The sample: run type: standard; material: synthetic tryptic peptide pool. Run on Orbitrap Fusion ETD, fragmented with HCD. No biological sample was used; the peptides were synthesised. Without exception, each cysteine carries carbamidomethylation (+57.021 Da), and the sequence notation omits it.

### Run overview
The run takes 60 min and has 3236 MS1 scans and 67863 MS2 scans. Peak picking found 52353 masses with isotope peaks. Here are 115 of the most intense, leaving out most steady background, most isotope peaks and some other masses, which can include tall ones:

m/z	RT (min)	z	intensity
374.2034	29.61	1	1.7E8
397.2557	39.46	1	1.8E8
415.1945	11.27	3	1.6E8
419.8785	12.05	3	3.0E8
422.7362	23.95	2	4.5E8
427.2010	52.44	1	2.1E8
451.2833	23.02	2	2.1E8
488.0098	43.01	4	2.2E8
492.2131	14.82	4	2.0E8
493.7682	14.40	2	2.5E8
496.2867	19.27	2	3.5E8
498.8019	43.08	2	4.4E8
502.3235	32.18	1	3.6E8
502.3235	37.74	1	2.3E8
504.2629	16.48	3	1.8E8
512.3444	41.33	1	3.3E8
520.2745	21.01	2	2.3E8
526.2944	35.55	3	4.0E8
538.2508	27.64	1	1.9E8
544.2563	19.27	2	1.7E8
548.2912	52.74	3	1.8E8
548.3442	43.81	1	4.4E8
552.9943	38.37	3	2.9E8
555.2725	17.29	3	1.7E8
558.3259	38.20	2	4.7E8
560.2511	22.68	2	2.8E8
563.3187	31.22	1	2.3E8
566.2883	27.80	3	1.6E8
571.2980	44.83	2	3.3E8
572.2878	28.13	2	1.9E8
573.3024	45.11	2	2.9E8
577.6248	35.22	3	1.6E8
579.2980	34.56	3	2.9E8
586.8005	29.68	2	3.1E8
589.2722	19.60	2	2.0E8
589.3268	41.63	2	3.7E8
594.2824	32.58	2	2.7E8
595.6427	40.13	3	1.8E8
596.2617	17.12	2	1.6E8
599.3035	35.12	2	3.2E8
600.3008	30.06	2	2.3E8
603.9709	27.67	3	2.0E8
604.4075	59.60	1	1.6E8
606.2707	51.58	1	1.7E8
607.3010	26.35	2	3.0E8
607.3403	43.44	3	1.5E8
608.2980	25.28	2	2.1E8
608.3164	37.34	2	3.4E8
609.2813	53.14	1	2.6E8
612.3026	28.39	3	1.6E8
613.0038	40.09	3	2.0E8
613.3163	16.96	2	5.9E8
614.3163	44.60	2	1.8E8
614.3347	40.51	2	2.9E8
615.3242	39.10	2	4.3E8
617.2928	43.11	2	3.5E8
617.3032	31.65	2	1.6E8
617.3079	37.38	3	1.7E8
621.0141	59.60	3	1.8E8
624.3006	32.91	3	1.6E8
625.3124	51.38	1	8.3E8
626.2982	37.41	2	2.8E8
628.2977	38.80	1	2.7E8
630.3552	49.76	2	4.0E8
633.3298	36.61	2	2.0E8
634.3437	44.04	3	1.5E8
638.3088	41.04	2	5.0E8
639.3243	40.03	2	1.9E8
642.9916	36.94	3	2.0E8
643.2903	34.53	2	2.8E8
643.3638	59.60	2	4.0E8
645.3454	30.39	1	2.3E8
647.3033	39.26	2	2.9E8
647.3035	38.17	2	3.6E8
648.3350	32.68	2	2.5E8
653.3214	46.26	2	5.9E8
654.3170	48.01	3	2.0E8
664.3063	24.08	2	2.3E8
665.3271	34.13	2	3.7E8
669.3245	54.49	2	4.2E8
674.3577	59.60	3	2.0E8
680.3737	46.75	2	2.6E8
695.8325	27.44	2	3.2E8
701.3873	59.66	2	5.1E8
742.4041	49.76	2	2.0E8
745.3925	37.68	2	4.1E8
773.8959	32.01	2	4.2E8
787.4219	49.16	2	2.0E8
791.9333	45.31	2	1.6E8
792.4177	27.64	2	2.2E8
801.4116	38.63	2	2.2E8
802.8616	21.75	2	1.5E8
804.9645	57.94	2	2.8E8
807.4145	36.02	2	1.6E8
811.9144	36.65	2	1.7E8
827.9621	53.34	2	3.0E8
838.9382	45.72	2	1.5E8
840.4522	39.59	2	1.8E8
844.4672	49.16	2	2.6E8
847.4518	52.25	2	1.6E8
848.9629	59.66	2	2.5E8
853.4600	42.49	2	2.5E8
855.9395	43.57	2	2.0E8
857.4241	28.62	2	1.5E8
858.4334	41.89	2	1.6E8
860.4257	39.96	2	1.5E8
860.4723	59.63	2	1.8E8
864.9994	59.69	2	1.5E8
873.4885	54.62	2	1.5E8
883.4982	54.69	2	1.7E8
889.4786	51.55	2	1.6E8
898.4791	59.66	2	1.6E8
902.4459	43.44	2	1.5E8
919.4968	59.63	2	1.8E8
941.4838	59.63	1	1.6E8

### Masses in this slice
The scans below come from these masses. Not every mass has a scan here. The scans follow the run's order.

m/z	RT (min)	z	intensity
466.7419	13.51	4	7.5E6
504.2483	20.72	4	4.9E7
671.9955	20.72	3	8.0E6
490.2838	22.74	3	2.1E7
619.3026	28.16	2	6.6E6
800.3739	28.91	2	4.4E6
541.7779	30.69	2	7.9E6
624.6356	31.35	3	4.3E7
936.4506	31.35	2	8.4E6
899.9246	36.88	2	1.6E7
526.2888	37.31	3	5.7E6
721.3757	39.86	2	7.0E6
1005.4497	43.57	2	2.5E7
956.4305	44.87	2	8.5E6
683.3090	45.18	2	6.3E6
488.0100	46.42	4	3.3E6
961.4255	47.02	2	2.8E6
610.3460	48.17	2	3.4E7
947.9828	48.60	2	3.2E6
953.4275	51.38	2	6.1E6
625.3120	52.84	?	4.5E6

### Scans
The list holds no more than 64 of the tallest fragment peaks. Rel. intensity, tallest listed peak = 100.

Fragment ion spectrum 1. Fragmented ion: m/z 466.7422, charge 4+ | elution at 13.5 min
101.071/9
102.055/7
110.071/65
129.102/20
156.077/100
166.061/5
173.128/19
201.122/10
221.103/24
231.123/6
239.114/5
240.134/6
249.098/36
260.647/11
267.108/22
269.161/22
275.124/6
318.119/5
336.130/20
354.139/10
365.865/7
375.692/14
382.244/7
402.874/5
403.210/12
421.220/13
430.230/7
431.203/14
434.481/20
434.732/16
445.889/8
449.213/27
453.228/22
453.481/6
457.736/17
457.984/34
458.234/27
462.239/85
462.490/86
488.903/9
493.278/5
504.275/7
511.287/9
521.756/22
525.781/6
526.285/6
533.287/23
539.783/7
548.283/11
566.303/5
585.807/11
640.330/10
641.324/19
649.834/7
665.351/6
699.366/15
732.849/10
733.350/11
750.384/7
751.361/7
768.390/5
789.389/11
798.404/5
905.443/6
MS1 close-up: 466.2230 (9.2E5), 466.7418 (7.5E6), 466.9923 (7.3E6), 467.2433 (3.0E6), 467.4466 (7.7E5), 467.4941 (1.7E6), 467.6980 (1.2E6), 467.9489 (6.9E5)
Candidate: EHSIVQKHHQEEIIH
Probability correct: 99%
Peak assignments: 101.071 (immonium Q), 102.055 (a1), 110.071 (immonium H), 156.077 (y1), 173.128 (internal-SI-CO), 201.122 (internal-SI), 239.114 (a2), 249.098 (b2-H2O), 267.108 (b2), 269.161 (y2), 275.124 (internal-HH), 336.130 (b3-H2O), 354.139 (b3), 375.692 (y6-H2O^2), 382.244 (y3), 403.210 (b7-NH3^2), 434.481 (y14^4), 434.732 (y14^4 M+1), 449.213 (b4-H2O), 453.228 (y7^2), 462.239 (precursor-H2O^4), 462.490 (precursor-NH3^4), 493.278 (y4-H2O), 504.275 (y12^3), 511.287 (y4), 521.756 (y8^2), 533.287 (y13^3), 539.783 (b9-H2O^2), 548.283 (b5-H2O), 585.807 (y9^2), 640.330 (y5), 641.324 (y10-NH3^2), 649.834 (y10^2), 699.366 (y11^2), 732.849 (b12-H2O^2), 733.350 (b12-NH3^2), 750.384 (y6-H2O), 751.361 (y6-NH3), 768.390 (y6), 789.389 (b13-H2O^2), 798.404 (b13^2), 905.443 (y7)

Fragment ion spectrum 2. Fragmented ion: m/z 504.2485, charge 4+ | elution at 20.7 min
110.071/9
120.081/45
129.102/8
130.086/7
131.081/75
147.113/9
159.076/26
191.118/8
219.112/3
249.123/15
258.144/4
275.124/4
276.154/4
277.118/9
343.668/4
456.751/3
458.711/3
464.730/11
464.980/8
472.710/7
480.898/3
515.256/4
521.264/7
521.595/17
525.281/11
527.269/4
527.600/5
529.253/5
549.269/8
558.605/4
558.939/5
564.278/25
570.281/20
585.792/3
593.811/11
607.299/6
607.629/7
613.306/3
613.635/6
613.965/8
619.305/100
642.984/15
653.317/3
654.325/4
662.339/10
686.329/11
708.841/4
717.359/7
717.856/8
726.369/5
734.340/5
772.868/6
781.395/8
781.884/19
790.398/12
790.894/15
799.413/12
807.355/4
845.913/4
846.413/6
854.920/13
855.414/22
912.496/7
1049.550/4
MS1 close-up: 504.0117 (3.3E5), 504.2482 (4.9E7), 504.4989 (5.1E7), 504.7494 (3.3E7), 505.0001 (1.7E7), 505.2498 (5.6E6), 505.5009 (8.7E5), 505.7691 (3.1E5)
Candidate: SAFEQQHHHLLHCLEK
Probability correct: 99%
Peak assignments: 110.071 (immonium H), 120.081 (immonium F), 129.102 (y1-H2O), 130.086 (y1-NH3), 131.081 (a2), 147.113 (y1), 159.076 (b2), 191.118 (internal-AF-CO), 219.112 (internal-AF), 249.123 (internal-FE-CO), 258.144 (y2-H2O), 275.124 (internal-HH), 276.154 (y2), 277.118 (internal-FE), 343.668 (y5^2), 456.751 (y7^2), 464.730 (y14^4), 464.980 (y14^4 M+1), 525.281 (y8^2), 527.269 (y12^3), 527.600 (y12^3 M+1), 549.269 (y4), 570.281 (y13^3), 593.811 (y9^2), 619.305 (y14^3), 642.984 (y15^3), 662.339 (y10^2), 686.329 (y5), 717.359 (y11-H2O^2), 717.856 (y11-NH3^2), 726.369 (y11^2), 781.395 (y6-H2O), 781.884 (y12-NH3^2), 790.398 (y12^2), 790.894 (y12^2 M+1), 799.413 (y6), 845.913 (y13-H2O^2), 846.413 (y13-NH3^2), 854.920 (y13^2), 855.414 (y13^2 M+1), 912.496 (y7), 1049.550 (y8)

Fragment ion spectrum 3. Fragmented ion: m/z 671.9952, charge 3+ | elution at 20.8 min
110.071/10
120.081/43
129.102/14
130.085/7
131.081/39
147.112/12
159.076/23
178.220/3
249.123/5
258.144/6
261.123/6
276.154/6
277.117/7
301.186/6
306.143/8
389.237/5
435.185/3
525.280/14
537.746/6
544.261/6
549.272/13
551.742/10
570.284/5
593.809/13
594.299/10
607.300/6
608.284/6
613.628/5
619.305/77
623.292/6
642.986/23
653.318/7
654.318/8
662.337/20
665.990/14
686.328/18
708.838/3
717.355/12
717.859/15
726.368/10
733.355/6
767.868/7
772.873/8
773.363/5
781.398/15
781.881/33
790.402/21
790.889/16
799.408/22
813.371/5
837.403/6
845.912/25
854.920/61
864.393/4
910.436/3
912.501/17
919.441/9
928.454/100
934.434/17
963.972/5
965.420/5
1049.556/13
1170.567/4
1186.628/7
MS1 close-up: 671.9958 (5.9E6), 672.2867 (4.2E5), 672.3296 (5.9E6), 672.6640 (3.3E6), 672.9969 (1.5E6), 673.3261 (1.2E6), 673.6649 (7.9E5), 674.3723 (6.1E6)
Same neutral mass as scan 2, in a different charge state and at about the same time. Recurring here: that scan's y9^2, y10^2, y11^2, y12^2, y13^2, y13^3, y14^3 and y15^3.
Candidate: SAFEQQHHHLLHCLEK
Probability correct: 99%
Peak assignments: 110.071 (immonium H), 120.081 (immonium F), 129.102 (y1-H2O), 130.085 (y1-NH3), 131.081 (a2), 147.112 (y1), 159.076 (b2), 249.123 (internal-FE-CO), 258.144 (y2-H2O), 276.154 (y2), 277.117 (internal-FE), 306.143 (b3), 389.237 (y3), 435.185 (b4), 525.280 (y8^2), 549.272 (y4), 551.742 (b9^2), 570.284 (y13^3), 593.809 (y9^2), 608.284 (b10^2), 619.305 (y14^3), 642.986 (y15^3), 662.337 (y10^2), 665.990 (precursor-H2O^3), 686.328 (y5), 717.355 (y11-H2O^2), 717.859 (y11-NH3^2), 726.368 (y11^2), 733.355 (b12^2), 781.398 (y6-H2O), 781.881 (y12-NH3^2), 790.402 (y12^2), 799.408 (y6), 813.371 (b13^2), 845.912 (y13-H2O^2), 854.920 (y13^2), 912.501 (y7), 919.441 (y14-H2O^2), 928.454 (y14^2), 934.434 (b15^2), 963.972 (y15^2), 965.420 (b8), 1049.556 (y8)

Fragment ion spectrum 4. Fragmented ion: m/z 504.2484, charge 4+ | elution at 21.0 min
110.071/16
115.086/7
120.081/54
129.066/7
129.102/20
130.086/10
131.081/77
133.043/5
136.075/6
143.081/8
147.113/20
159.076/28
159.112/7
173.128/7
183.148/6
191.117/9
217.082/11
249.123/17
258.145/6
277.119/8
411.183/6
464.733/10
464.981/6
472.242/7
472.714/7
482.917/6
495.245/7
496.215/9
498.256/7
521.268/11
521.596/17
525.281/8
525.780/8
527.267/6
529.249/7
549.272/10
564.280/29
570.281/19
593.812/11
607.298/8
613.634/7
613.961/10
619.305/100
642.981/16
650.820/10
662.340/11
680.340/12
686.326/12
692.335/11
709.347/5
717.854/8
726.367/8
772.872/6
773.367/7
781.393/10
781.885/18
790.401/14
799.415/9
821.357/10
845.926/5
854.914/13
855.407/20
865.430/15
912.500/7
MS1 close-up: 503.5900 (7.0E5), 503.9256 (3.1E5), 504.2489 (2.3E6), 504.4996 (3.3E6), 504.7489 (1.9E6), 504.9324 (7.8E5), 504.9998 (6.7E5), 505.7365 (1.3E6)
The same precursor as scan 2 and at about the same time. Recurring here: scan 2's y11^2, y12^2, y12^3, y13^2, y13^3, y14^3, y14^4 and y15^3.
Candidate: SAFEQQHHHLLHCLEK
Probability correct: 99%
Peak assignments: 110.071 (immonium H), 120.081 (immonium F), 129.102 (y1-H2O), 130.086 (y1-NH3), 131.081 (a2), 133.043 (immonium C(cam)), 147.113 (y1), 159.076 (b2), 249.123 (internal-FE-CO), 258.145 (y2-H2O), 277.119 (internal-FE), 411.183 (internal-LHC), 464.733 (y14^4), 464.981 (y14^4 M+1), 525.281 (y8^2), 525.780 (y8^2 M+1), 527.267 (y12^3), 549.272 (y4), 570.281 (y13^3), 593.812 (y9^2), 619.305 (y14^3), 642.981 (y15^3), 662.340 (y10^2), 686.326 (y5), 717.854 (y11-NH3^2), 726.367 (y11^2), 781.393 (y6-H2O), 781.885 (y12-NH3^2), 790.401 (y12^2), 799.415 (y6), 845.926 (y13-H2O^2), 854.914 (y13^2), 855.407 (y13^2 M+1), 912.500 (y7)

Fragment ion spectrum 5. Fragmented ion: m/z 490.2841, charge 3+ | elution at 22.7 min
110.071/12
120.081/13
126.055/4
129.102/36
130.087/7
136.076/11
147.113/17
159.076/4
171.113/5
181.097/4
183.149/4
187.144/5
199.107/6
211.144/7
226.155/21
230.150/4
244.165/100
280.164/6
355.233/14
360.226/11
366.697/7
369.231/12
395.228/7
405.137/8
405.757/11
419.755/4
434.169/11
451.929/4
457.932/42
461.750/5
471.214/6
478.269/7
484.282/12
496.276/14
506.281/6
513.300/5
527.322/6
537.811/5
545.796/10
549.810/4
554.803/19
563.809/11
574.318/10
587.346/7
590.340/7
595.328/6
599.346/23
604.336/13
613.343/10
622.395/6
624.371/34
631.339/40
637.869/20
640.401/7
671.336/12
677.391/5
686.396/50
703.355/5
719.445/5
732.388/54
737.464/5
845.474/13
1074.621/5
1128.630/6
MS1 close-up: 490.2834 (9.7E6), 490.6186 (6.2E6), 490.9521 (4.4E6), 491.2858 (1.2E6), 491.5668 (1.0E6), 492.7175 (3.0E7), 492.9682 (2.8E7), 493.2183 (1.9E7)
Candidate: PPTVTKITGGSSVPK
Probability correct: 99%
Peak assignments: 129.102 (y1-H2O), 130.087 (y1-NH3), 147.113 (y1), 159.076 (internal-TG), 171.113 (internal-PT-CO), 181.097 (internal-PT-H2O), 199.107 (internal-PT), 226.155 (y2-H2O), 230.150 (internal-TK), 244.165 (y2), 360.226 (b7-H2O^2), 366.697 (y8^2), 369.231 (b7^2), 395.228 (b4), 419.755 (b8^2), 457.932 (y14^3), 478.269 (b5-H2O), 484.282 (precursor-H2O^3), 496.276 (b5), 527.322 (internal-PTVTK), 537.811 (y11^2), 554.803 (b12-H2O^2), 563.809 (b12^2), 574.318 (y6), 587.346 (y12^2), 604.336 (b13-H2O^2), 613.343 (b13^2), 624.371 (b6), 631.339 (y7), 637.869 (y13^2), 640.401 (internal-PTVTKI), 677.391 (y14-H2O^2), 686.396 (y14^2), 719.445 (b7-H2O), 732.388 (y8), 845.474 (y9), 1074.621 (y11)

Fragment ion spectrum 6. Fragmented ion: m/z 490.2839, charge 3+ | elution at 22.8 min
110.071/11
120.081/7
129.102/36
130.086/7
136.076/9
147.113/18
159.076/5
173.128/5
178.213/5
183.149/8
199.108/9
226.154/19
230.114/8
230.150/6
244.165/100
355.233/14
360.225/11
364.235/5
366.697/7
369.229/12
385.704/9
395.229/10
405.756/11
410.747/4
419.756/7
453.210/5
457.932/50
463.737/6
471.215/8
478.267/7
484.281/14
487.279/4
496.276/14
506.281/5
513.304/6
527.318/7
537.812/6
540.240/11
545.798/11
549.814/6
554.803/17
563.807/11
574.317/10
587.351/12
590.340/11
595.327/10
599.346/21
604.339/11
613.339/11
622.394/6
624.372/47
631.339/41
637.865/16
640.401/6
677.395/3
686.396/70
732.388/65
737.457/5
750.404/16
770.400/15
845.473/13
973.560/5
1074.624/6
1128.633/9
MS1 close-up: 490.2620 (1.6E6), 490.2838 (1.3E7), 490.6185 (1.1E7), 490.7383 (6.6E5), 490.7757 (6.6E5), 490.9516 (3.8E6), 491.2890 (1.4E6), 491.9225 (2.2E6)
The same precursor as scan 5 and at about the same time. The peaks in common include scan 5's y8^2, y9, y11, y11^2, y12^2, y13^2, y14^2 and y14^3.
Candidate: PPTVTKITGGSSVPK
Probability correct: 99%
Peak assignments: 129.102 (y1-H2O), 130.086 (y1-NH3), 147.113 (y1), 159.076 (internal-TG), 199.108 (internal-PT), 226.154 (y2-H2O), 230.150 (internal-TK), 244.165 (y2), 360.225 (b7-H2O^2), 366.697 (y8^2), 369.229 (b7^2), 395.229 (b4), 410.747 (b8-H2O^2), 419.756 (b8^2), 457.932 (y14^3), 478.267 (b5-H2O), 484.281 (precursor-H2O^3), 487.279 (y10^2), 496.276 (b5), 527.318 (internal-PTVTK), 537.812 (y11^2), 554.803 (b12-H2O^2), 563.807 (b12^2), 574.317 (y6), 587.351 (y12^2), 604.339 (b13-H2O^2), 613.339 (b13^2), 624.372 (b6), 631.339 (y7), 637.865 (y13^2), 640.401 (internal-PTVTKI), 677.395 (y14-H2O^2), 686.396 (y14^2), 732.388 (y8), 737.457 (b7), 845.473 (y9), 973.560 (y10), 1074.624 (y11)

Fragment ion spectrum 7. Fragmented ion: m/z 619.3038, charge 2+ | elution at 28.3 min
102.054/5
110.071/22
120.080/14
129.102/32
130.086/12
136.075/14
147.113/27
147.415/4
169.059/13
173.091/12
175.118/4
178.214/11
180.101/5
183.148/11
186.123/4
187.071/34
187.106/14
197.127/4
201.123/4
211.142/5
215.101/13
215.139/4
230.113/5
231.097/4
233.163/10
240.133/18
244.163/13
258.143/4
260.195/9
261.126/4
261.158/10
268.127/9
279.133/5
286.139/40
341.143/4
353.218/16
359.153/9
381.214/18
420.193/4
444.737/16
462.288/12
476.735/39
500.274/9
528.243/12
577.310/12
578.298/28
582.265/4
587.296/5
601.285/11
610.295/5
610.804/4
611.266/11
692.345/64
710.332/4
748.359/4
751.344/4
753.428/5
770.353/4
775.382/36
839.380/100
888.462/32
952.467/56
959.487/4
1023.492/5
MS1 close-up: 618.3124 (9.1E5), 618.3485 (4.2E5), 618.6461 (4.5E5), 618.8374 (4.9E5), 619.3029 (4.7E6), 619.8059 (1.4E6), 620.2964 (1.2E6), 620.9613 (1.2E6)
Candidate: EGVLM[Oxidation]DDTTLK
Probability correct: 99%
Peak assignments: 102.054 (a1), 129.102 (y1-H2O), 130.086 (y1-NH3), 147.113 (y1), 169.059 (b2-H2O), 187.071 (b2), 197.127 (internal-TL-H2O), 215.139 (internal-TL), 258.143 (a3), 260.195 (y2), 261.126 (internal-LM[Oxidation]), 268.127 (b3-H2O), 286.139 (b3), 381.214 (b4-H2O), 420.193 (y7^2), 444.737 (y8-CH4SO^2), 462.288 (y4), 476.735 (y8^2), 528.243 (b5-H2O), 587.296 (precursor-CH4SO^2), 610.295 (precursor-H2O^2), 610.804 (precursor-H2O^2 M+1), 692.345 (y6), 775.382 (y7-CH4SO), 839.380 (y7), 888.462 (y8-CH4SO), 952.467 (y8)

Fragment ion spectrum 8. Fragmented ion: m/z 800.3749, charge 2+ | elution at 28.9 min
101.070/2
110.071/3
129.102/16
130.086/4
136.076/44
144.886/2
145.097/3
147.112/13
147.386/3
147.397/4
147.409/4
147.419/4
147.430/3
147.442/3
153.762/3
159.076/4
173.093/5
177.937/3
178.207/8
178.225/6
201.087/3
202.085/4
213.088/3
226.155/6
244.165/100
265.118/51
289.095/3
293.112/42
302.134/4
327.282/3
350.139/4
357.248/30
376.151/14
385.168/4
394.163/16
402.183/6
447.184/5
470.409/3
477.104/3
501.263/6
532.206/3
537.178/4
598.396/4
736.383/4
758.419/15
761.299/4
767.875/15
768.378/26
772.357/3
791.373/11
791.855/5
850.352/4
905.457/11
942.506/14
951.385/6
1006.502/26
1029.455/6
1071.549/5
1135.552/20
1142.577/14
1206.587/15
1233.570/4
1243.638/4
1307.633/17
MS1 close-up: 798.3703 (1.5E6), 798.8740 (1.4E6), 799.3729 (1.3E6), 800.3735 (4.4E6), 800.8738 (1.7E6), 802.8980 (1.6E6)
Candidate: YETAETM[Oxidation]CQILPK
Probability correct: 99%
Peak assignments: 101.070 (immonium Q), 129.102 (y1-H2O), 130.086 (y1-NH3), 136.076 (immonium Y), 145.097 (internal-TA-CO), 147.112 (y1), 173.093 (internal-TA), 201.087 (internal-AE), 226.155 (y2-H2O), 244.165 (y2), 265.118 (a2), 289.095 (internal-CQ), 293.112 (b2), 302.134 (internal-ETA), 357.248 (y3), 376.151 (b3-H2O), 394.163 (b3), 402.183 (internal-CQI), 447.184 (b4-H2O), 537.178 (internal-TM[Oxidation]CQ), 598.396 (y5), 758.419 (y6), 768.378 (precursor-CH4SO^2), 791.373 (precursor-H2O^2), 791.855 (precursor-NH3^2), 905.457 (y7), 942.506 (y8-CH4SO), 1006.502 (y8), 1071.549 (y9-CH4SO), 1135.552 (y9), 1142.577 (y10-CH4SO), 1206.587 (y10), 1243.638 (y11-CH4SO), 1307.633 (y11)

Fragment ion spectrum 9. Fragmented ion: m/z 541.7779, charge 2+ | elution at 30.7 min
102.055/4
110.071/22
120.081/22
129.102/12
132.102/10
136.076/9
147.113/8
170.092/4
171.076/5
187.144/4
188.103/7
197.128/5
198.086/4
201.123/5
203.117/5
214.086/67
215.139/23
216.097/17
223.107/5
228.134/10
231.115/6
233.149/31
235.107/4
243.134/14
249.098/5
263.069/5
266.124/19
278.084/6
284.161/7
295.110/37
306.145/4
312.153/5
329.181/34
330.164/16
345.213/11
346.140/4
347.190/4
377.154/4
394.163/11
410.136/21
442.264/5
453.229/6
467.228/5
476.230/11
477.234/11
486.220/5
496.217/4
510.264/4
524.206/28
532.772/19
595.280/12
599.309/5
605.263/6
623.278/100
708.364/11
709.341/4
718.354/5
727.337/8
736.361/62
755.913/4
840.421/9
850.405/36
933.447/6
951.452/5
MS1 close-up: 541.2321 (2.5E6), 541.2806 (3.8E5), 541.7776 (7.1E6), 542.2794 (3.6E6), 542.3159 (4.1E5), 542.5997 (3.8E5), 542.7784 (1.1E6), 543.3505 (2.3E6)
Candidate: HQEEVINTL
Probability correct: 99%
Peak assignments: 102.055 (immonium E), 110.071 (immonium H), 132.102 (y1), 188.103 (internal-NT-CO), 198.086 (internal-NT-H2O), 215.139 (y2-H2O), 216.097 (internal-NT), 228.134 (internal-IN), 233.149 (y2), 249.098 (b2-NH3), 266.124 (b2), 329.181 (y3-H2O), 330.164 (y3-NH3), 347.190 (y3), 377.154 (b3-H2O), 442.264 (y4-H2O), 467.228 (b8-H2O^2), 476.230 (b8^2), 486.220 (internal-QEEV), 496.217 (a4), 524.206 (b4), 532.772 (precursor-H2O^2), 595.280 (a5), 605.263 (b5-H2O), 623.278 (b5), 708.364 (a6), 718.354 (b6-H2O), 736.361 (b6), 850.405 (b7), 933.447 (b8-H2O), 951.452 (b8)

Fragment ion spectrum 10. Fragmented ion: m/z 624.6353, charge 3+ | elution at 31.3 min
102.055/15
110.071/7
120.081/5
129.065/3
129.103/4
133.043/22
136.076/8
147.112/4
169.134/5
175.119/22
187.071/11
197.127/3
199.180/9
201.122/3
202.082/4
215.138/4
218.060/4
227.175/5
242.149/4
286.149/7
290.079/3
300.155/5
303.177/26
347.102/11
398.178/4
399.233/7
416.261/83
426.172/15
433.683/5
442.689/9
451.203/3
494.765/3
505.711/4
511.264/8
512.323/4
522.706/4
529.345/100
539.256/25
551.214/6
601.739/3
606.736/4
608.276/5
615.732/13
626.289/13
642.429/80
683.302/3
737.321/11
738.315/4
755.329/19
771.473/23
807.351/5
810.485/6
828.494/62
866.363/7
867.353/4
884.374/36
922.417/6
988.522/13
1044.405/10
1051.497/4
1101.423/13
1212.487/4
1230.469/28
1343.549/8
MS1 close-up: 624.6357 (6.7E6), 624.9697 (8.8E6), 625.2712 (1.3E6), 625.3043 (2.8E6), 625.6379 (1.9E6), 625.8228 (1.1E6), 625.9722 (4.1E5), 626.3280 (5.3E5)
Candidate: SNSHLSEECGELLLQR
Probability correct: 99%
Peak assignments: 102.055 (immonium E), 110.071 (immonium H), 133.043 (immonium C(cam)), 175.119 (y1), 187.071 (internal-GE), 199.180 (internal-LL-CO), 201.122 (internal-LS), 202.082 (b2), 218.060 (internal-CG), 227.175 (internal-LL), 242.149 (internal-LQ), 286.149 (y2-NH3), 290.079 (internal-EC), 300.155 (internal-GEL), 303.177 (y2), 347.102 (internal-ECG), 398.178 (a4), 399.233 (y3-NH3), 416.261 (y3), 426.172 (b4), 433.683 (b8-H2O^2), 442.689 (b8^2), 494.765 (y8^2), 511.264 (a5), 512.323 (y4-NH3), 522.706 (b9^2), 529.345 (y4), 539.256 (b5), 551.214 (b10^2), 606.736 (b11-H2O^2), 608.276 (b6-H2O), 615.732 (b11^2), 626.289 (b6), 642.429 (y5), 737.321 (b7-H2O), 738.315 (b7-H2O M+1), 755.329 (b7), 771.473 (y6), 810.485 (y7-H2O), 828.494 (y7), 866.363 (b8-H2O), 867.353 (b8-NH3), 884.374 (b8), 988.522 (y8), 1044.405 (b9), 1101.423 (b10), 1230.469 (b11), 1343.549 (b12)

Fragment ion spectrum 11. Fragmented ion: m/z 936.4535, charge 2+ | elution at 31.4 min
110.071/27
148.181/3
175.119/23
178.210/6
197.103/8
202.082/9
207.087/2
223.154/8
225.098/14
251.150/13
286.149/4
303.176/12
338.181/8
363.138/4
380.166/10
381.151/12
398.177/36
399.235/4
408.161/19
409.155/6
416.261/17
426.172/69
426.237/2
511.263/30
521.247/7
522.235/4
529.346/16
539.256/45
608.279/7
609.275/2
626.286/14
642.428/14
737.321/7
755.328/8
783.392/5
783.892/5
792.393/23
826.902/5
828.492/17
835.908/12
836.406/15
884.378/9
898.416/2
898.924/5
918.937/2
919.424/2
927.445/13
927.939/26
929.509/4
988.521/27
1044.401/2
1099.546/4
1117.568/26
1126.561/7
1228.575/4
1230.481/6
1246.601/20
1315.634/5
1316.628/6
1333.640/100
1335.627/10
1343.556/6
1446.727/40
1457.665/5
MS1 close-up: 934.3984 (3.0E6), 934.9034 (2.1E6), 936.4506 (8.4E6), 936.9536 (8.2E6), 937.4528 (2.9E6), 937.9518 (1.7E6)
The same neutral mass as scan 10, in a different charge state and at about the same time. Recurring here: that scan's b12, y1, y2, y3, y4, y5, y7 and y8.
Candidate: SNSHLSEECGELLLQR
Probability correct: 99%
Peak assignments: 110.071 (immonium H), 175.119 (y1), 197.103 (internal-SH-CO), 202.082 (b2), 207.087 (internal-SH-H2O), 223.154 (internal-HL-CO), 225.098 (internal-SH), 251.150 (internal-HL), 286.149 (y2-NH3), 303.176 (y2), 338.181 (internal-SHL), 398.177 (a4), 399.235 (y3-NH3), 408.161 (b4-H2O), 416.261 (y3), 426.172 (b4), 511.263 (a5), 521.247 (b5-H2O), 522.235 (b5-NH3), 529.346 (y4), 539.256 (b5), 608.279 (b6-H2O), 609.275 (b6-H2O M+1), 626.286 (b6), 642.428 (y5), 737.321 (b7-H2O), 755.328 (b7), 783.392 (y13-H2O^2), 783.892 (y13-NH3^2), 792.393 (y13^2), 826.902 (y14-H2O^2), 828.492 (y7), 835.908 (y14^2), 836.406 (y14^2 M+1), 884.378 (b8), 927.445 (precursor-H2O^2), 927.939 (precursor-NH3^2), 988.521 (y8), 1044.401 (b9), 1099.546 (y9-H2O), 1117.568 (y9), 1230.481 (b11), 1246.601 (y10), 1315.634 (y11-H2O), 1316.628 (y11-NH3), 1333.640 (y11), 1343.556 (b12), 1446.727 (y12)

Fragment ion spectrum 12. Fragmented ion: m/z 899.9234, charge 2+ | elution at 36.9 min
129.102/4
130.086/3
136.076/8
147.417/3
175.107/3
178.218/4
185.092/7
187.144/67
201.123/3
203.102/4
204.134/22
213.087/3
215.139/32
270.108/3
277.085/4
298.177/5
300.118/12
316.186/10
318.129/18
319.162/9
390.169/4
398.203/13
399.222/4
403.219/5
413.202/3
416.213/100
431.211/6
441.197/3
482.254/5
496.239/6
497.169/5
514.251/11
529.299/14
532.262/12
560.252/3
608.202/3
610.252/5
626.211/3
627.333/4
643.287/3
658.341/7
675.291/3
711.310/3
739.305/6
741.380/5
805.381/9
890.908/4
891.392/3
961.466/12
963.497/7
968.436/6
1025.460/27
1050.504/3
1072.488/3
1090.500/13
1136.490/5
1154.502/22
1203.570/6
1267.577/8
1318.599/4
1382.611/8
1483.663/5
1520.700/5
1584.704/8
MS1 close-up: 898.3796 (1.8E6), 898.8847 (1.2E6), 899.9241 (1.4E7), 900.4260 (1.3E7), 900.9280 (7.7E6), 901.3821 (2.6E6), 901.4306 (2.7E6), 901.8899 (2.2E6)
Candidate: TITTDIEGYM[Oxidation]ELPDGK
Probability correct: 99%
Peak assignments: 129.102 (y1-H2O), 130.086 (y1-NH3), 136.076 (immonium Y), 175.107 (internal-TT-CO), 185.092 (internal-PD-CO), 187.144 (a2), 203.102 (internal-TT), 204.134 (y2), 213.087 (internal-PD), 215.139 (b2), 270.108 (internal-PDG), 277.085 (internal-M[Oxidation]E), 298.177 (b3-H2O), 300.118 (internal-TTD-H2O), 316.186 (b3), 318.129 (internal-TTD), 319.162 (y3), 390.169 (internal-M[Oxidation]EL), 398.203 (y4-H2O), 399.222 (b4-H2O), 416.213 (y4), 431.211 (internal-ITTD), 497.169 (internal-EGYM[Oxidation]), 514.251 (b5-H2O), 529.299 (y5), 532.262 (b5), 627.333 (b6-H2O), 658.341 (y6), 741.380 (y7-CH4SO), 805.381 (y7), 961.466 (y9-CH4SO), 968.436 (y8), 1025.460 (y9), 1090.500 (y10-CH4SO), 1136.490 (y10-H2O), 1154.502 (y10), 1267.577 (y11), 1318.599 (y12-CH4SO), 1382.611 (y12), 1483.663 (y13), 1520.700 (y14-CH4SO), 1584.704 (y14)

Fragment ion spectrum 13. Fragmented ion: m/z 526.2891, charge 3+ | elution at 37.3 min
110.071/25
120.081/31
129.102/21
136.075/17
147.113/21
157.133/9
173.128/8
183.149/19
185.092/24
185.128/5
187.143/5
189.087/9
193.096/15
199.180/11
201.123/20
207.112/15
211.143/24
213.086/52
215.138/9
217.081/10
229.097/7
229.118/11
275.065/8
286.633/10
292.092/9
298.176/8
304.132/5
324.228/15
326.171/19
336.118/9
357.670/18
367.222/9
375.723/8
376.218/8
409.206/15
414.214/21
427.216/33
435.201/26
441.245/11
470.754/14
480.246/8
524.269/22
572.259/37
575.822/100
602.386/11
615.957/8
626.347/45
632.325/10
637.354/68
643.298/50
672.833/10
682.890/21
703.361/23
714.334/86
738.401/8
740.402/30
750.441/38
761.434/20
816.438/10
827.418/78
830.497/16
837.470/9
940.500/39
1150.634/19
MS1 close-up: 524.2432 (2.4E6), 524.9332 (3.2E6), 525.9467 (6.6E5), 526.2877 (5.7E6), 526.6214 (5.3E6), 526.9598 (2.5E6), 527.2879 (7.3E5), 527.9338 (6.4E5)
Candidate: PDITPIILAAHCQK
Probability correct: 99%
Peak assignments: 110.071 (immonium H), 129.102 (y1-H2O), 147.113 (y1), 157.133 (internal-LA-CO), 183.149 (internal-PI-CO), 185.092 (a2), 185.128 (internal-LA), 187.143 (internal-IT-CO), 201.123 (internal-DI-CO), 211.143 (internal-PI), 213.086 (b2), 215.138 (internal-IT), 229.118 (internal-DI), 286.633 (y4^2), 298.176 (a3), 324.228 (internal-PII), 326.171 (b3), 357.670 (y6^2), 409.206 (b4-H2O), 414.214 (y7^2), 427.216 (b4), 435.201 (y3), 470.754 (y8^2), 524.269 (b5), 572.259 (y4), 575.822 (y10^2), 626.347 (y11^2), 637.354 (b6), 643.298 (y5), 682.890 (y12^2), 714.334 (y6), 740.402 (y13^2), 750.441 (b7), 827.418 (y7), 940.500 (y8), 1150.634 (y10)

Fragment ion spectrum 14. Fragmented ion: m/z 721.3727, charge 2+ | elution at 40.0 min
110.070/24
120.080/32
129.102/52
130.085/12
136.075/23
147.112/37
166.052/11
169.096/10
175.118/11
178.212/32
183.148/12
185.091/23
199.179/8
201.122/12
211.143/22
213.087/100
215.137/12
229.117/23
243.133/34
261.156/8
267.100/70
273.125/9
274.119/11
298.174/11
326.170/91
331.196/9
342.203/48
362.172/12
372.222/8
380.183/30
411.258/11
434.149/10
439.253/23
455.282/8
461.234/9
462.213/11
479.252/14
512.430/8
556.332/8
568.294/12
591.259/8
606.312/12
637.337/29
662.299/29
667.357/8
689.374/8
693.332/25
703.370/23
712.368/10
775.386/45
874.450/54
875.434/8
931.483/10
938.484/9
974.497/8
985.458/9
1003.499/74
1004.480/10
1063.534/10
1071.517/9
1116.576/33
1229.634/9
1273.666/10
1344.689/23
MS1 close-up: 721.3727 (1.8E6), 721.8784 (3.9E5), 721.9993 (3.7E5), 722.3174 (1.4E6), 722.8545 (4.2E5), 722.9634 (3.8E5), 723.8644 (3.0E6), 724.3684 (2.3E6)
Candidate: PDLLEVLAEEGEK
Probability correct: 99%
Peak assignments: 129.102 (y1-H2O), 130.085 (y1-NH3), 147.112 (y1), 185.091 (a2), 201.122 (internal-DL-CO), 213.087 (b2), 215.137 (internal-LE-CO), 229.117 (internal-DL), 243.133 (internal-LE), 298.174 (a3), 326.170 (b3), 342.203 (internal-DLL), 411.258 (a4), 439.253 (b4), 455.282 (internal-LLEV), 462.213 (y4), 568.294 (b5), 591.259 (y5), 662.299 (y6), 667.357 (b6), 712.368 (precursor-H2O^2), 775.386 (y7), 874.450 (y8), 1003.499 (y9), 1116.576 (y10), 1229.634 (y11), 1344.689 (y12)

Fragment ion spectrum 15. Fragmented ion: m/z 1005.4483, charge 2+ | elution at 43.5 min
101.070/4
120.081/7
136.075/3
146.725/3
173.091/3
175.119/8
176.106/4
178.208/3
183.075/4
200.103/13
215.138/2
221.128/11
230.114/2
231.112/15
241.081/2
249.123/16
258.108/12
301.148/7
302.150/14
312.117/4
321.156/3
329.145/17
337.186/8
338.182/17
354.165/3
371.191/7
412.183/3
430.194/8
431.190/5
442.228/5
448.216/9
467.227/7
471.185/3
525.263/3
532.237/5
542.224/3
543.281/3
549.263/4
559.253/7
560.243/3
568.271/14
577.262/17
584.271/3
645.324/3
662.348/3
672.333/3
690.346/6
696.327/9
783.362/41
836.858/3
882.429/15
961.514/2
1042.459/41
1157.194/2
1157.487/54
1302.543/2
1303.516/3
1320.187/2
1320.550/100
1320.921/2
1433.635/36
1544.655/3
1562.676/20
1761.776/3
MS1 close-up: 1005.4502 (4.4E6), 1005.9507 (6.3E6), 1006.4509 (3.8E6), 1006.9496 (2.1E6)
Candidate: FTAQEIYDCVSQTEYR
Probability correct: 99%
Peak assignments: 101.070 (immonium Q), 120.081 (immonium F), 136.075 (immonium Y), 173.091 (internal-TA), 175.119 (y1), 200.103 (internal-AQ), 221.128 (a2), 230.114 (internal-QT), 231.112 (b2-H2O), 249.123 (b2), 258.108 (internal-QE), 301.148 (internal-TAQ), 302.150 (b3-H2O), 321.156 (y2-NH3), 329.145 (internal-AQE), 338.182 (y2), 371.191 (internal-QEI), 430.194 (internal-TAQE), 431.190 (b4-NH3), 442.228 (internal-AQEI), 448.216 (b4), 467.227 (y3), 549.263 (a5), 559.253 (b5-H2O), 568.271 (y4), 577.262 (b5), 662.348 (a6), 672.333 (b6-H2O), 690.346 (b6), 696.327 (y5), 783.362 (y6), 836.858 (y13-H2O^2), 882.429 (y7), 1042.459 (y8), 1157.487 (y9), 1302.543 (y10-H2O), 1303.516 (y10-NH3), 1320.550 (y10), 1433.635 (y11), 1544.655 (y12-H2O), 1562.676 (y12), 1761.776 (y14)

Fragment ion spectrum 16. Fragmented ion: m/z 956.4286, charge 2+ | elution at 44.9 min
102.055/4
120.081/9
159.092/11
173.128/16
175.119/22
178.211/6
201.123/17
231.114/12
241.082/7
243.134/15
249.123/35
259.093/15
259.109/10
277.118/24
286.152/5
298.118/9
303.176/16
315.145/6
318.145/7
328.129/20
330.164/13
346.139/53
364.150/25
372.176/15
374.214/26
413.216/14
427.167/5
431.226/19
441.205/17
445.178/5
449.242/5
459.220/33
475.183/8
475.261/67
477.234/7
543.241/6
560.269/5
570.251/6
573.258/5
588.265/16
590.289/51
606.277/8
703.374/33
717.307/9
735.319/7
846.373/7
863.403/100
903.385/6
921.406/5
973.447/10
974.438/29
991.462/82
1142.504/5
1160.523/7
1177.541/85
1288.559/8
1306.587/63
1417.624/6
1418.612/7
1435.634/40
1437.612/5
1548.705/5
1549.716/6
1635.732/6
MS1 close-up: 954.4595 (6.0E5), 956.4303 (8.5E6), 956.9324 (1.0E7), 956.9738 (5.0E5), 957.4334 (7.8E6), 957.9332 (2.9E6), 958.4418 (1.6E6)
Candidate: EFSLEEWQCLDTAQR
Probability correct: 99%
Peak assignments: 102.055 (a1), 120.081 (immonium F), 159.092 (immonium W), 173.128 (internal-SL-CO), 175.119 (y1), 201.123 (internal-SL), 241.082 (internal-EE-H2O), 243.134 (internal-LE), 249.123 (a2), 259.093 (internal-EE), 259.109 (b2-H2O), 277.118 (b2), 286.152 (y2-NH3), 303.176 (y2), 315.145 (internal-WQ), 330.164 (internal-SLE), 346.139 (b3-H2O), 364.150 (b3), 372.176 (internal-LEE), 374.214 (y3), 427.167 (internal-EEW-H2O), 445.178 (internal-EEW), 449.242 (a4), 459.220 (b4-H2O), 475.261 (y4), 477.234 (b4), 573.258 (y5-NH3), 588.265 (b5-H2O), 590.289 (y5), 606.277 (b5), 703.374 (y6), 717.307 (b6-H2O), 735.319 (b6), 846.373 (y7-NH3), 863.403 (y7), 903.385 (b7-H2O), 921.406 (b7), 973.447 (y8-H2O), 974.438 (y8-NH3), 991.462 (y8), 1160.523 (y9-NH3), 1177.541 (y9), 1306.587 (y10), 1417.624 (y11-H2O), 1418.612 (y11-NH3), 1435.634 (y11), 1548.705 (y12), 1549.716 (y12 M+1), 1635.732 (y13)

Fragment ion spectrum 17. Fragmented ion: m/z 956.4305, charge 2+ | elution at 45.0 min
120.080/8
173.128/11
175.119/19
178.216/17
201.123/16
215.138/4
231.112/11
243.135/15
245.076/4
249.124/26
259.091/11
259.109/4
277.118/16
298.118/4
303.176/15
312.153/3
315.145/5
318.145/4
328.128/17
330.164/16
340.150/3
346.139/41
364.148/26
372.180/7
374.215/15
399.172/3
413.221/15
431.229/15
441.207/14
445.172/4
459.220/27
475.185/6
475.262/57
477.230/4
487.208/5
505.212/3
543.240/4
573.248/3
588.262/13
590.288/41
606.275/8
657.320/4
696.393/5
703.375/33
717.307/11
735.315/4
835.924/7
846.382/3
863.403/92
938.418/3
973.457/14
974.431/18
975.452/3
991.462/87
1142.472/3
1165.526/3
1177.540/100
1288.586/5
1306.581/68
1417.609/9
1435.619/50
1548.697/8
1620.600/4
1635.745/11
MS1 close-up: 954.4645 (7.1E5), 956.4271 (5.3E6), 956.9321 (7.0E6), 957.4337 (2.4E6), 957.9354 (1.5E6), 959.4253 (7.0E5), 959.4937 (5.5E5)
The same precursor as scan 16 and at about the same time. Recurring here: that scan's y6, y7, y8, y9, y10, y11, y12 and y13.
Candidate: EFSLEEWQCLDTAQR
Probability correct: 99%
Peak assignments: 120.080 (immonium F), 173.128 (internal-SL-CO), 175.119 (y1), 201.123 (internal-SL), 215.138 (internal-LE-CO), 243.135 (internal-LE), 249.124 (a2), 259.091 (internal-EE), 259.109 (b2-H2O), 277.118 (b2), 303.176 (y2), 312.153 (internal-SLE-H2O), 315.145 (internal-WQ), 330.164 (internal-SLE), 346.139 (b3-H2O), 364.148 (b3), 372.180 (internal-LEE), 374.215 (y3), 445.172 (internal-EEW), 459.220 (b4-H2O), 475.262 (y4), 477.230 (b4), 588.262 (b5-H2O), 590.288 (y5), 606.275 (b5), 703.375 (y6), 717.307 (b6-H2O), 735.315 (b6), 846.382 (y7-NH3), 863.403 (y7), 973.457 (y8-H2O), 974.431 (y8-NH3), 991.462 (y8), 1177.540 (y9), 1288.586 (y10-H2O), 1306.581 (y10), 1417.609 (y11-H2O), 1435.619 (y11), 1548.697 (y12), 1635.745 (y13)

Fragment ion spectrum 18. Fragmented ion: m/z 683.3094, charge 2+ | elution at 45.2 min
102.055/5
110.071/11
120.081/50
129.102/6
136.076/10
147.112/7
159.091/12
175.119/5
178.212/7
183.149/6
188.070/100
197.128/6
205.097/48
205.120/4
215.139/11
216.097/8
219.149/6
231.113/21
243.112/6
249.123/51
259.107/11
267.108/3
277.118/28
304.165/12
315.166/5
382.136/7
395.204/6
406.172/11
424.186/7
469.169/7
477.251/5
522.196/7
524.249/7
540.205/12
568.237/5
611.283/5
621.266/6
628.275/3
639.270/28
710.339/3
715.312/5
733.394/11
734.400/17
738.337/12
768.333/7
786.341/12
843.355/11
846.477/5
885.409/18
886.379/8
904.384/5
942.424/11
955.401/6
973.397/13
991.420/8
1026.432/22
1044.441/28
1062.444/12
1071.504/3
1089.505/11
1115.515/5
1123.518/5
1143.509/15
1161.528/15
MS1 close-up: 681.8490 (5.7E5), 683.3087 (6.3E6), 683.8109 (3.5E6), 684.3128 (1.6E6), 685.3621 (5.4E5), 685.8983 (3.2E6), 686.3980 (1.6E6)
Candidate: EFFVDEHSAVW
Probability correct: 99%
Peak assignments: 102.055 (a1), 110.071 (immonium H), 120.081 (immonium F), 159.091 (immonium W), 205.097 (y1), 249.123 (a2), 259.107 (b2-H2O), 267.108 (internal-EH), 277.118 (b2), 304.165 (y2), 382.136 (internal-DEH), 395.204 (internal-HSAV), 406.172 (b3-H2O), 424.186 (b3), 469.169 (internal-DEHS), 710.339 (y6-H2O), 843.355 (y7), 886.379 (b7-H2O), 904.384 (b7), 942.424 (y8), 973.397 (b8-H2O), 991.420 (b8), 1044.441 (b9-H2O), 1062.444 (b9), 1071.504 (y9-H2O), 1089.505 (y9), 1143.509 (b10-H2O), 1161.528 (b10)

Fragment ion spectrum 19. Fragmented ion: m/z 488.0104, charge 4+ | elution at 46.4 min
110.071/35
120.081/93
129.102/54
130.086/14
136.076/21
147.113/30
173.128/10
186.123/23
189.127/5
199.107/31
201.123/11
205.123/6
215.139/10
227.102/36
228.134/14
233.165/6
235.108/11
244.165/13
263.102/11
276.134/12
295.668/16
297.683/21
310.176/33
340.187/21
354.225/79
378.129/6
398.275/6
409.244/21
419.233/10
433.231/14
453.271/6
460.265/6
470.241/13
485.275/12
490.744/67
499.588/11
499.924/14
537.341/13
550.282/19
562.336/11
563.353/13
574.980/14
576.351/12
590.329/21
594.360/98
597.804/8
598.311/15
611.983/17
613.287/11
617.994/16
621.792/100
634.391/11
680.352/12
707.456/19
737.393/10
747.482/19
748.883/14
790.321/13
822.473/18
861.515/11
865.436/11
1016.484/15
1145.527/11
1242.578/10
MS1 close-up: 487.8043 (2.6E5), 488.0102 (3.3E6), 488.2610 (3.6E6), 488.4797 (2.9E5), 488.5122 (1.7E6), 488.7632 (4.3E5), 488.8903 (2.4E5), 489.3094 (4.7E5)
Candidate: PELLHFQDFDIGKVYK
Probability correct: 99%
Peak assignments: 110.071 (immonium H), 120.081 (immonium F), 129.102 (y1-H2O), 130.086 (y1-NH3), 136.076 (immonium Y), 147.113 (y1), 186.123 (internal-GK), 199.107 (a2), 205.123 (y3^2), 227.102 (b2), 235.108 (internal-DF-CO), 263.102 (internal-DF), 276.134 (internal-FQ), 295.668 (b5^2), 297.683 (y5^2), 310.176 (y2), 340.187 (b3), 354.225 (y6^2), 378.129 (internal-DFD), 398.275 (internal-IGKV), 409.244 (y3), 433.231 (b7^2), 453.271 (b4), 485.275 (y8^2), 490.744 (b8^2), 499.588 (y12^3), 499.924 (y12^3 M+1), 537.341 (y4), 562.336 (a5), 574.980 (y14^3), 590.329 (b5), 594.360 (y5), 597.804 (y10-H2O^2), 598.311 (y10-NH3^2), 613.287 (b10-NH3^2), 617.994 (y15^3), 621.792 (b10^2), 680.352 (y11^2), 737.393 (b6), 748.883 (y12^2), 822.473 (y7), 1242.578 (b10)

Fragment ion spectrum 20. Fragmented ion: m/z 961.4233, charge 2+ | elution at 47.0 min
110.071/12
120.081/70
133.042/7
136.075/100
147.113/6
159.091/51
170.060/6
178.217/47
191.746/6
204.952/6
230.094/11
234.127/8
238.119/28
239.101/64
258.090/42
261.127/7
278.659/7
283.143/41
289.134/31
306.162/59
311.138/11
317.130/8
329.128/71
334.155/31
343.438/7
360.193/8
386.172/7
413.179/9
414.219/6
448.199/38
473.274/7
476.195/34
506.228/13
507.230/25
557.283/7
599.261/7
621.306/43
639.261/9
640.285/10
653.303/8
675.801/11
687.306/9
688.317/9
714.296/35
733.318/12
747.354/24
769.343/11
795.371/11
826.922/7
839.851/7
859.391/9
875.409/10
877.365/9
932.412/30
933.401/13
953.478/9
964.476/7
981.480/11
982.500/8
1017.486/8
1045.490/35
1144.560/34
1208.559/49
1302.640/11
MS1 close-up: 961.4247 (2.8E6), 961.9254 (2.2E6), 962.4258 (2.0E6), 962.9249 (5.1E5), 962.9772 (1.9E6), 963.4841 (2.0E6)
Candidate: WFQSM[Oxidation]VHIYPCAFYG
Probability correct: 99%
Peak assignments: 110.071 (immonium H), 120.081 (immonium F), 133.042 (immonium C(cam)), 136.075 (immonium Y), 159.091 (immonium W), 230.094 (internal-PC-CO), 239.101 (y2), 258.090 (internal-PC), 261.127 (internal-YP), 283.143 (internal-FY-CO), 306.162 (a2), 311.138 (internal-FY), 329.128 (internal-PCA), 334.155 (b2), 386.172 (y3), 414.219 (internal-HIY), 476.195 (internal-PCAF), 639.261 (internal-PCAFY), 653.303 (b10^2), 687.306 (y11^2), 714.296 (y6), 733.318 (b11^2), 859.391 (y14-H2O^2), 877.365 (y7), 932.412 (b7), 933.401 (b7 M+1), 1017.486 (a8), 1045.490 (b8), 1144.560 (b9-CH4SO), 1208.559 (b9)

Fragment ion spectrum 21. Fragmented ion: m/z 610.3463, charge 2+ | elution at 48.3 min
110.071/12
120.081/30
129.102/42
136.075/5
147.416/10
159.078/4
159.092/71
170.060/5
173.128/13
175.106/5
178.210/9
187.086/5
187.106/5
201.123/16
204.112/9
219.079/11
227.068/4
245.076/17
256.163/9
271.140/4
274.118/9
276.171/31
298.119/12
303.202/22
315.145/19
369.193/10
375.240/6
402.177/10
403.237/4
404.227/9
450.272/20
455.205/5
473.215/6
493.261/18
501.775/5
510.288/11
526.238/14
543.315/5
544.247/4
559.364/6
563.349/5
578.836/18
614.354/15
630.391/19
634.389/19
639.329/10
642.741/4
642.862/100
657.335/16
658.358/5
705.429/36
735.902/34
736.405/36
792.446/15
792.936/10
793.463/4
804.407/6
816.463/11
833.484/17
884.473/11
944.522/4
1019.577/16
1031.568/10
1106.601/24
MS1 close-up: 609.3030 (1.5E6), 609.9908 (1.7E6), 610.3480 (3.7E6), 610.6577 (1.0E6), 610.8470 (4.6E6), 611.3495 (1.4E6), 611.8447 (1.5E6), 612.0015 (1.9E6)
Candidate: ISWQAAIFKVG
Probability correct: 99%
Peak assignments: 120.081 (immonium F), 159.092 (immonium W), 173.128 (a2), 175.106 (y2), 201.123 (b2), 256.163 (internal-AAI), 271.140 (internal-QAA), 303.202 (y3), 369.193 (b3-H2O), 375.240 (internal-FKV), 402.177 (internal-SWQ), 403.237 (internal-AAIF), 450.272 (y4), 473.215 (internal-SWQA), 501.775 (y9-NH3^2), 510.288 (y9^2), 563.349 (y5), 634.389 (y6), 639.329 (b6-H2O), 657.335 (b6), 705.429 (y7), 816.463 (y8-NH3), 833.484 (y8), 1019.577 (y9), 1106.601 (y10)

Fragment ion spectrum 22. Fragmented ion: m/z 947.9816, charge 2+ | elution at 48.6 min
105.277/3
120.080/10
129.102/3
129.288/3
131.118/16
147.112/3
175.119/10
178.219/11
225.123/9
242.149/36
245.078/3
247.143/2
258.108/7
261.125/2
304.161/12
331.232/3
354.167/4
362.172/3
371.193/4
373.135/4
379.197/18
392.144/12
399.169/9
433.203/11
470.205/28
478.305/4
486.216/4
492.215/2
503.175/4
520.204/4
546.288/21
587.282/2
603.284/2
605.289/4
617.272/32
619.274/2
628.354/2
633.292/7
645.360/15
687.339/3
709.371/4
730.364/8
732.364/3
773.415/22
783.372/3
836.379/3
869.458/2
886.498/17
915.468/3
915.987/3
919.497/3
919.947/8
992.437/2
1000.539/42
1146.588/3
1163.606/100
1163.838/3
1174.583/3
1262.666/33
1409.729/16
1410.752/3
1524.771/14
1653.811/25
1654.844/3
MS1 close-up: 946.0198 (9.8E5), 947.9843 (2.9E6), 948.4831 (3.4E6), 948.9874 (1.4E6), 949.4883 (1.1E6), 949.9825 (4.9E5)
Candidate: LQEDFVYNLQVLEER
Probability correct: 99%
Peak assignments: 120.080 (immonium F), 175.119 (y1), 225.123 (b2-NH3), 242.149 (b2), 245.078 (internal-ED), 247.143 (internal-FV), 258.108 (internal-QE), 304.161 (y2), 354.167 (b3-NH3), 362.172 (internal-DFV), 371.193 (b3), 373.135 (internal-QED), 392.144 (internal-EDF), 433.203 (y3), 486.216 (b4), 520.204 (internal-QEDF), 546.288 (y4), 605.289 (a5), 633.292 (b5), 645.360 (y5), 732.364 (b6), 773.415 (y6), 886.498 (y7), 992.437 (b8-NH3), 1000.539 (y8), 1146.588 (y9-NH3), 1163.606 (y9), 1262.666 (y10), 1409.729 (y11), 1410.752 (y11 M+1), 1524.771 (y12), 1653.811 (y13)

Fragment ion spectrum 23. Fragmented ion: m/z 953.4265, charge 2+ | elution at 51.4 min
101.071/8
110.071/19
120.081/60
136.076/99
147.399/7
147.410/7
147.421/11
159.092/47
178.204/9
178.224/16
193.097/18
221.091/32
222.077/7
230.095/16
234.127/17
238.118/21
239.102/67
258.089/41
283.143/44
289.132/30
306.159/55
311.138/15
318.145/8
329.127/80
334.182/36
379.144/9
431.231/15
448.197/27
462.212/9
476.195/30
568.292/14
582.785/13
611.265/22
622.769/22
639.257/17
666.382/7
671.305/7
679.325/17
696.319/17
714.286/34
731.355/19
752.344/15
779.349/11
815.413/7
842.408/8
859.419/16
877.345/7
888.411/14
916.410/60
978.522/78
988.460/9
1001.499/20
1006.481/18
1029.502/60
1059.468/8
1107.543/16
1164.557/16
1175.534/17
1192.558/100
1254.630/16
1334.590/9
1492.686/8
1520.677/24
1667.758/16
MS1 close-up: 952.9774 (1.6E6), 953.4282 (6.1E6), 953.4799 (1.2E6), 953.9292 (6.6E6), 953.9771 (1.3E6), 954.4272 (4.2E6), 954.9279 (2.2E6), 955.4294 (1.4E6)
Compared with scan 20, this peptide measures about 15.99 Da lighter. Recurring here: scan 20's y2, y6 and y7. Moved by the same mass: scan 20's b7 to 916.410, b8 to 1029.502, b9 to 1192.558.
Candidate: WFQSMVHIYPCAFYG
Probability correct: 99%
Peak assignments: 101.071 (immonium Q), 110.071 (immonium H), 120.081 (immonium F), 136.076 (immonium Y), 159.092 (immonium W), 221.091 (y2-H2O), 230.095 (internal-PC-CO), 239.102 (y2), 258.089 (internal-PC), 283.143 (internal-FY-CO), 306.159 (a2), 311.138 (internal-FY), 318.145 (internal-SMV), 329.127 (internal-PCA), 379.144 (internal-CAF), 462.212 (b3), 476.195 (internal-PCAF), 639.257 (internal-PCAFY), 714.286 (y6), 752.344 (b12-NH3^2), 779.349 (b6), 877.345 (y7), 888.411 (a7), 916.410 (b7), 1001.499 (a8), 1029.502 (b8), 1164.557 (a9), 1175.534 (b9-NH3), 1192.558 (b9), 1492.686 (a12), 1520.677 (b12), 1667.758 (b13)

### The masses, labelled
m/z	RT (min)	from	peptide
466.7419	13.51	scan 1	EHSIVQKHHQEEIIH
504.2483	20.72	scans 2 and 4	SAFEQQHHHLLHCLEK
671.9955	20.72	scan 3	SAFEQQHHHLLHCLEK
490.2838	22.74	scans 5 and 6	PPTVTKITGGSSVPK
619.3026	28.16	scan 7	EGVLM[Oxidation]DDTTLK
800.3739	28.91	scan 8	YETAETM[Oxidation]CQILPK
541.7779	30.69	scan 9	HQEEVINTL
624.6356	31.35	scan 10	SNSHLSEECGELLLQR
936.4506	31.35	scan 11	SNSHLSEECGELLLQR
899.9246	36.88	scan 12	TITTDIEGYM[Oxidation]ELPDGK
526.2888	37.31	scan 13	PDITPIILAAHCQK
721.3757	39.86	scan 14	PDLLEVLAEEGEK
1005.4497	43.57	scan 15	FTAQEIYDCVSQTEYR
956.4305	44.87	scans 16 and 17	EFSLEEWQCLDTAQR
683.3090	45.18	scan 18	EFFVDEHSAVW
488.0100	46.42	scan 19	PELLHFQDFDIGKVYK
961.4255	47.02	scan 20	WFQSM[Oxidation]VHIYPCAFYG
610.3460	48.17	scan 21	ISWQAAIFKVG
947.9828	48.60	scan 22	LQEDFVYNLQVLEER
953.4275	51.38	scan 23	WFQSMVHIYPCAFYG
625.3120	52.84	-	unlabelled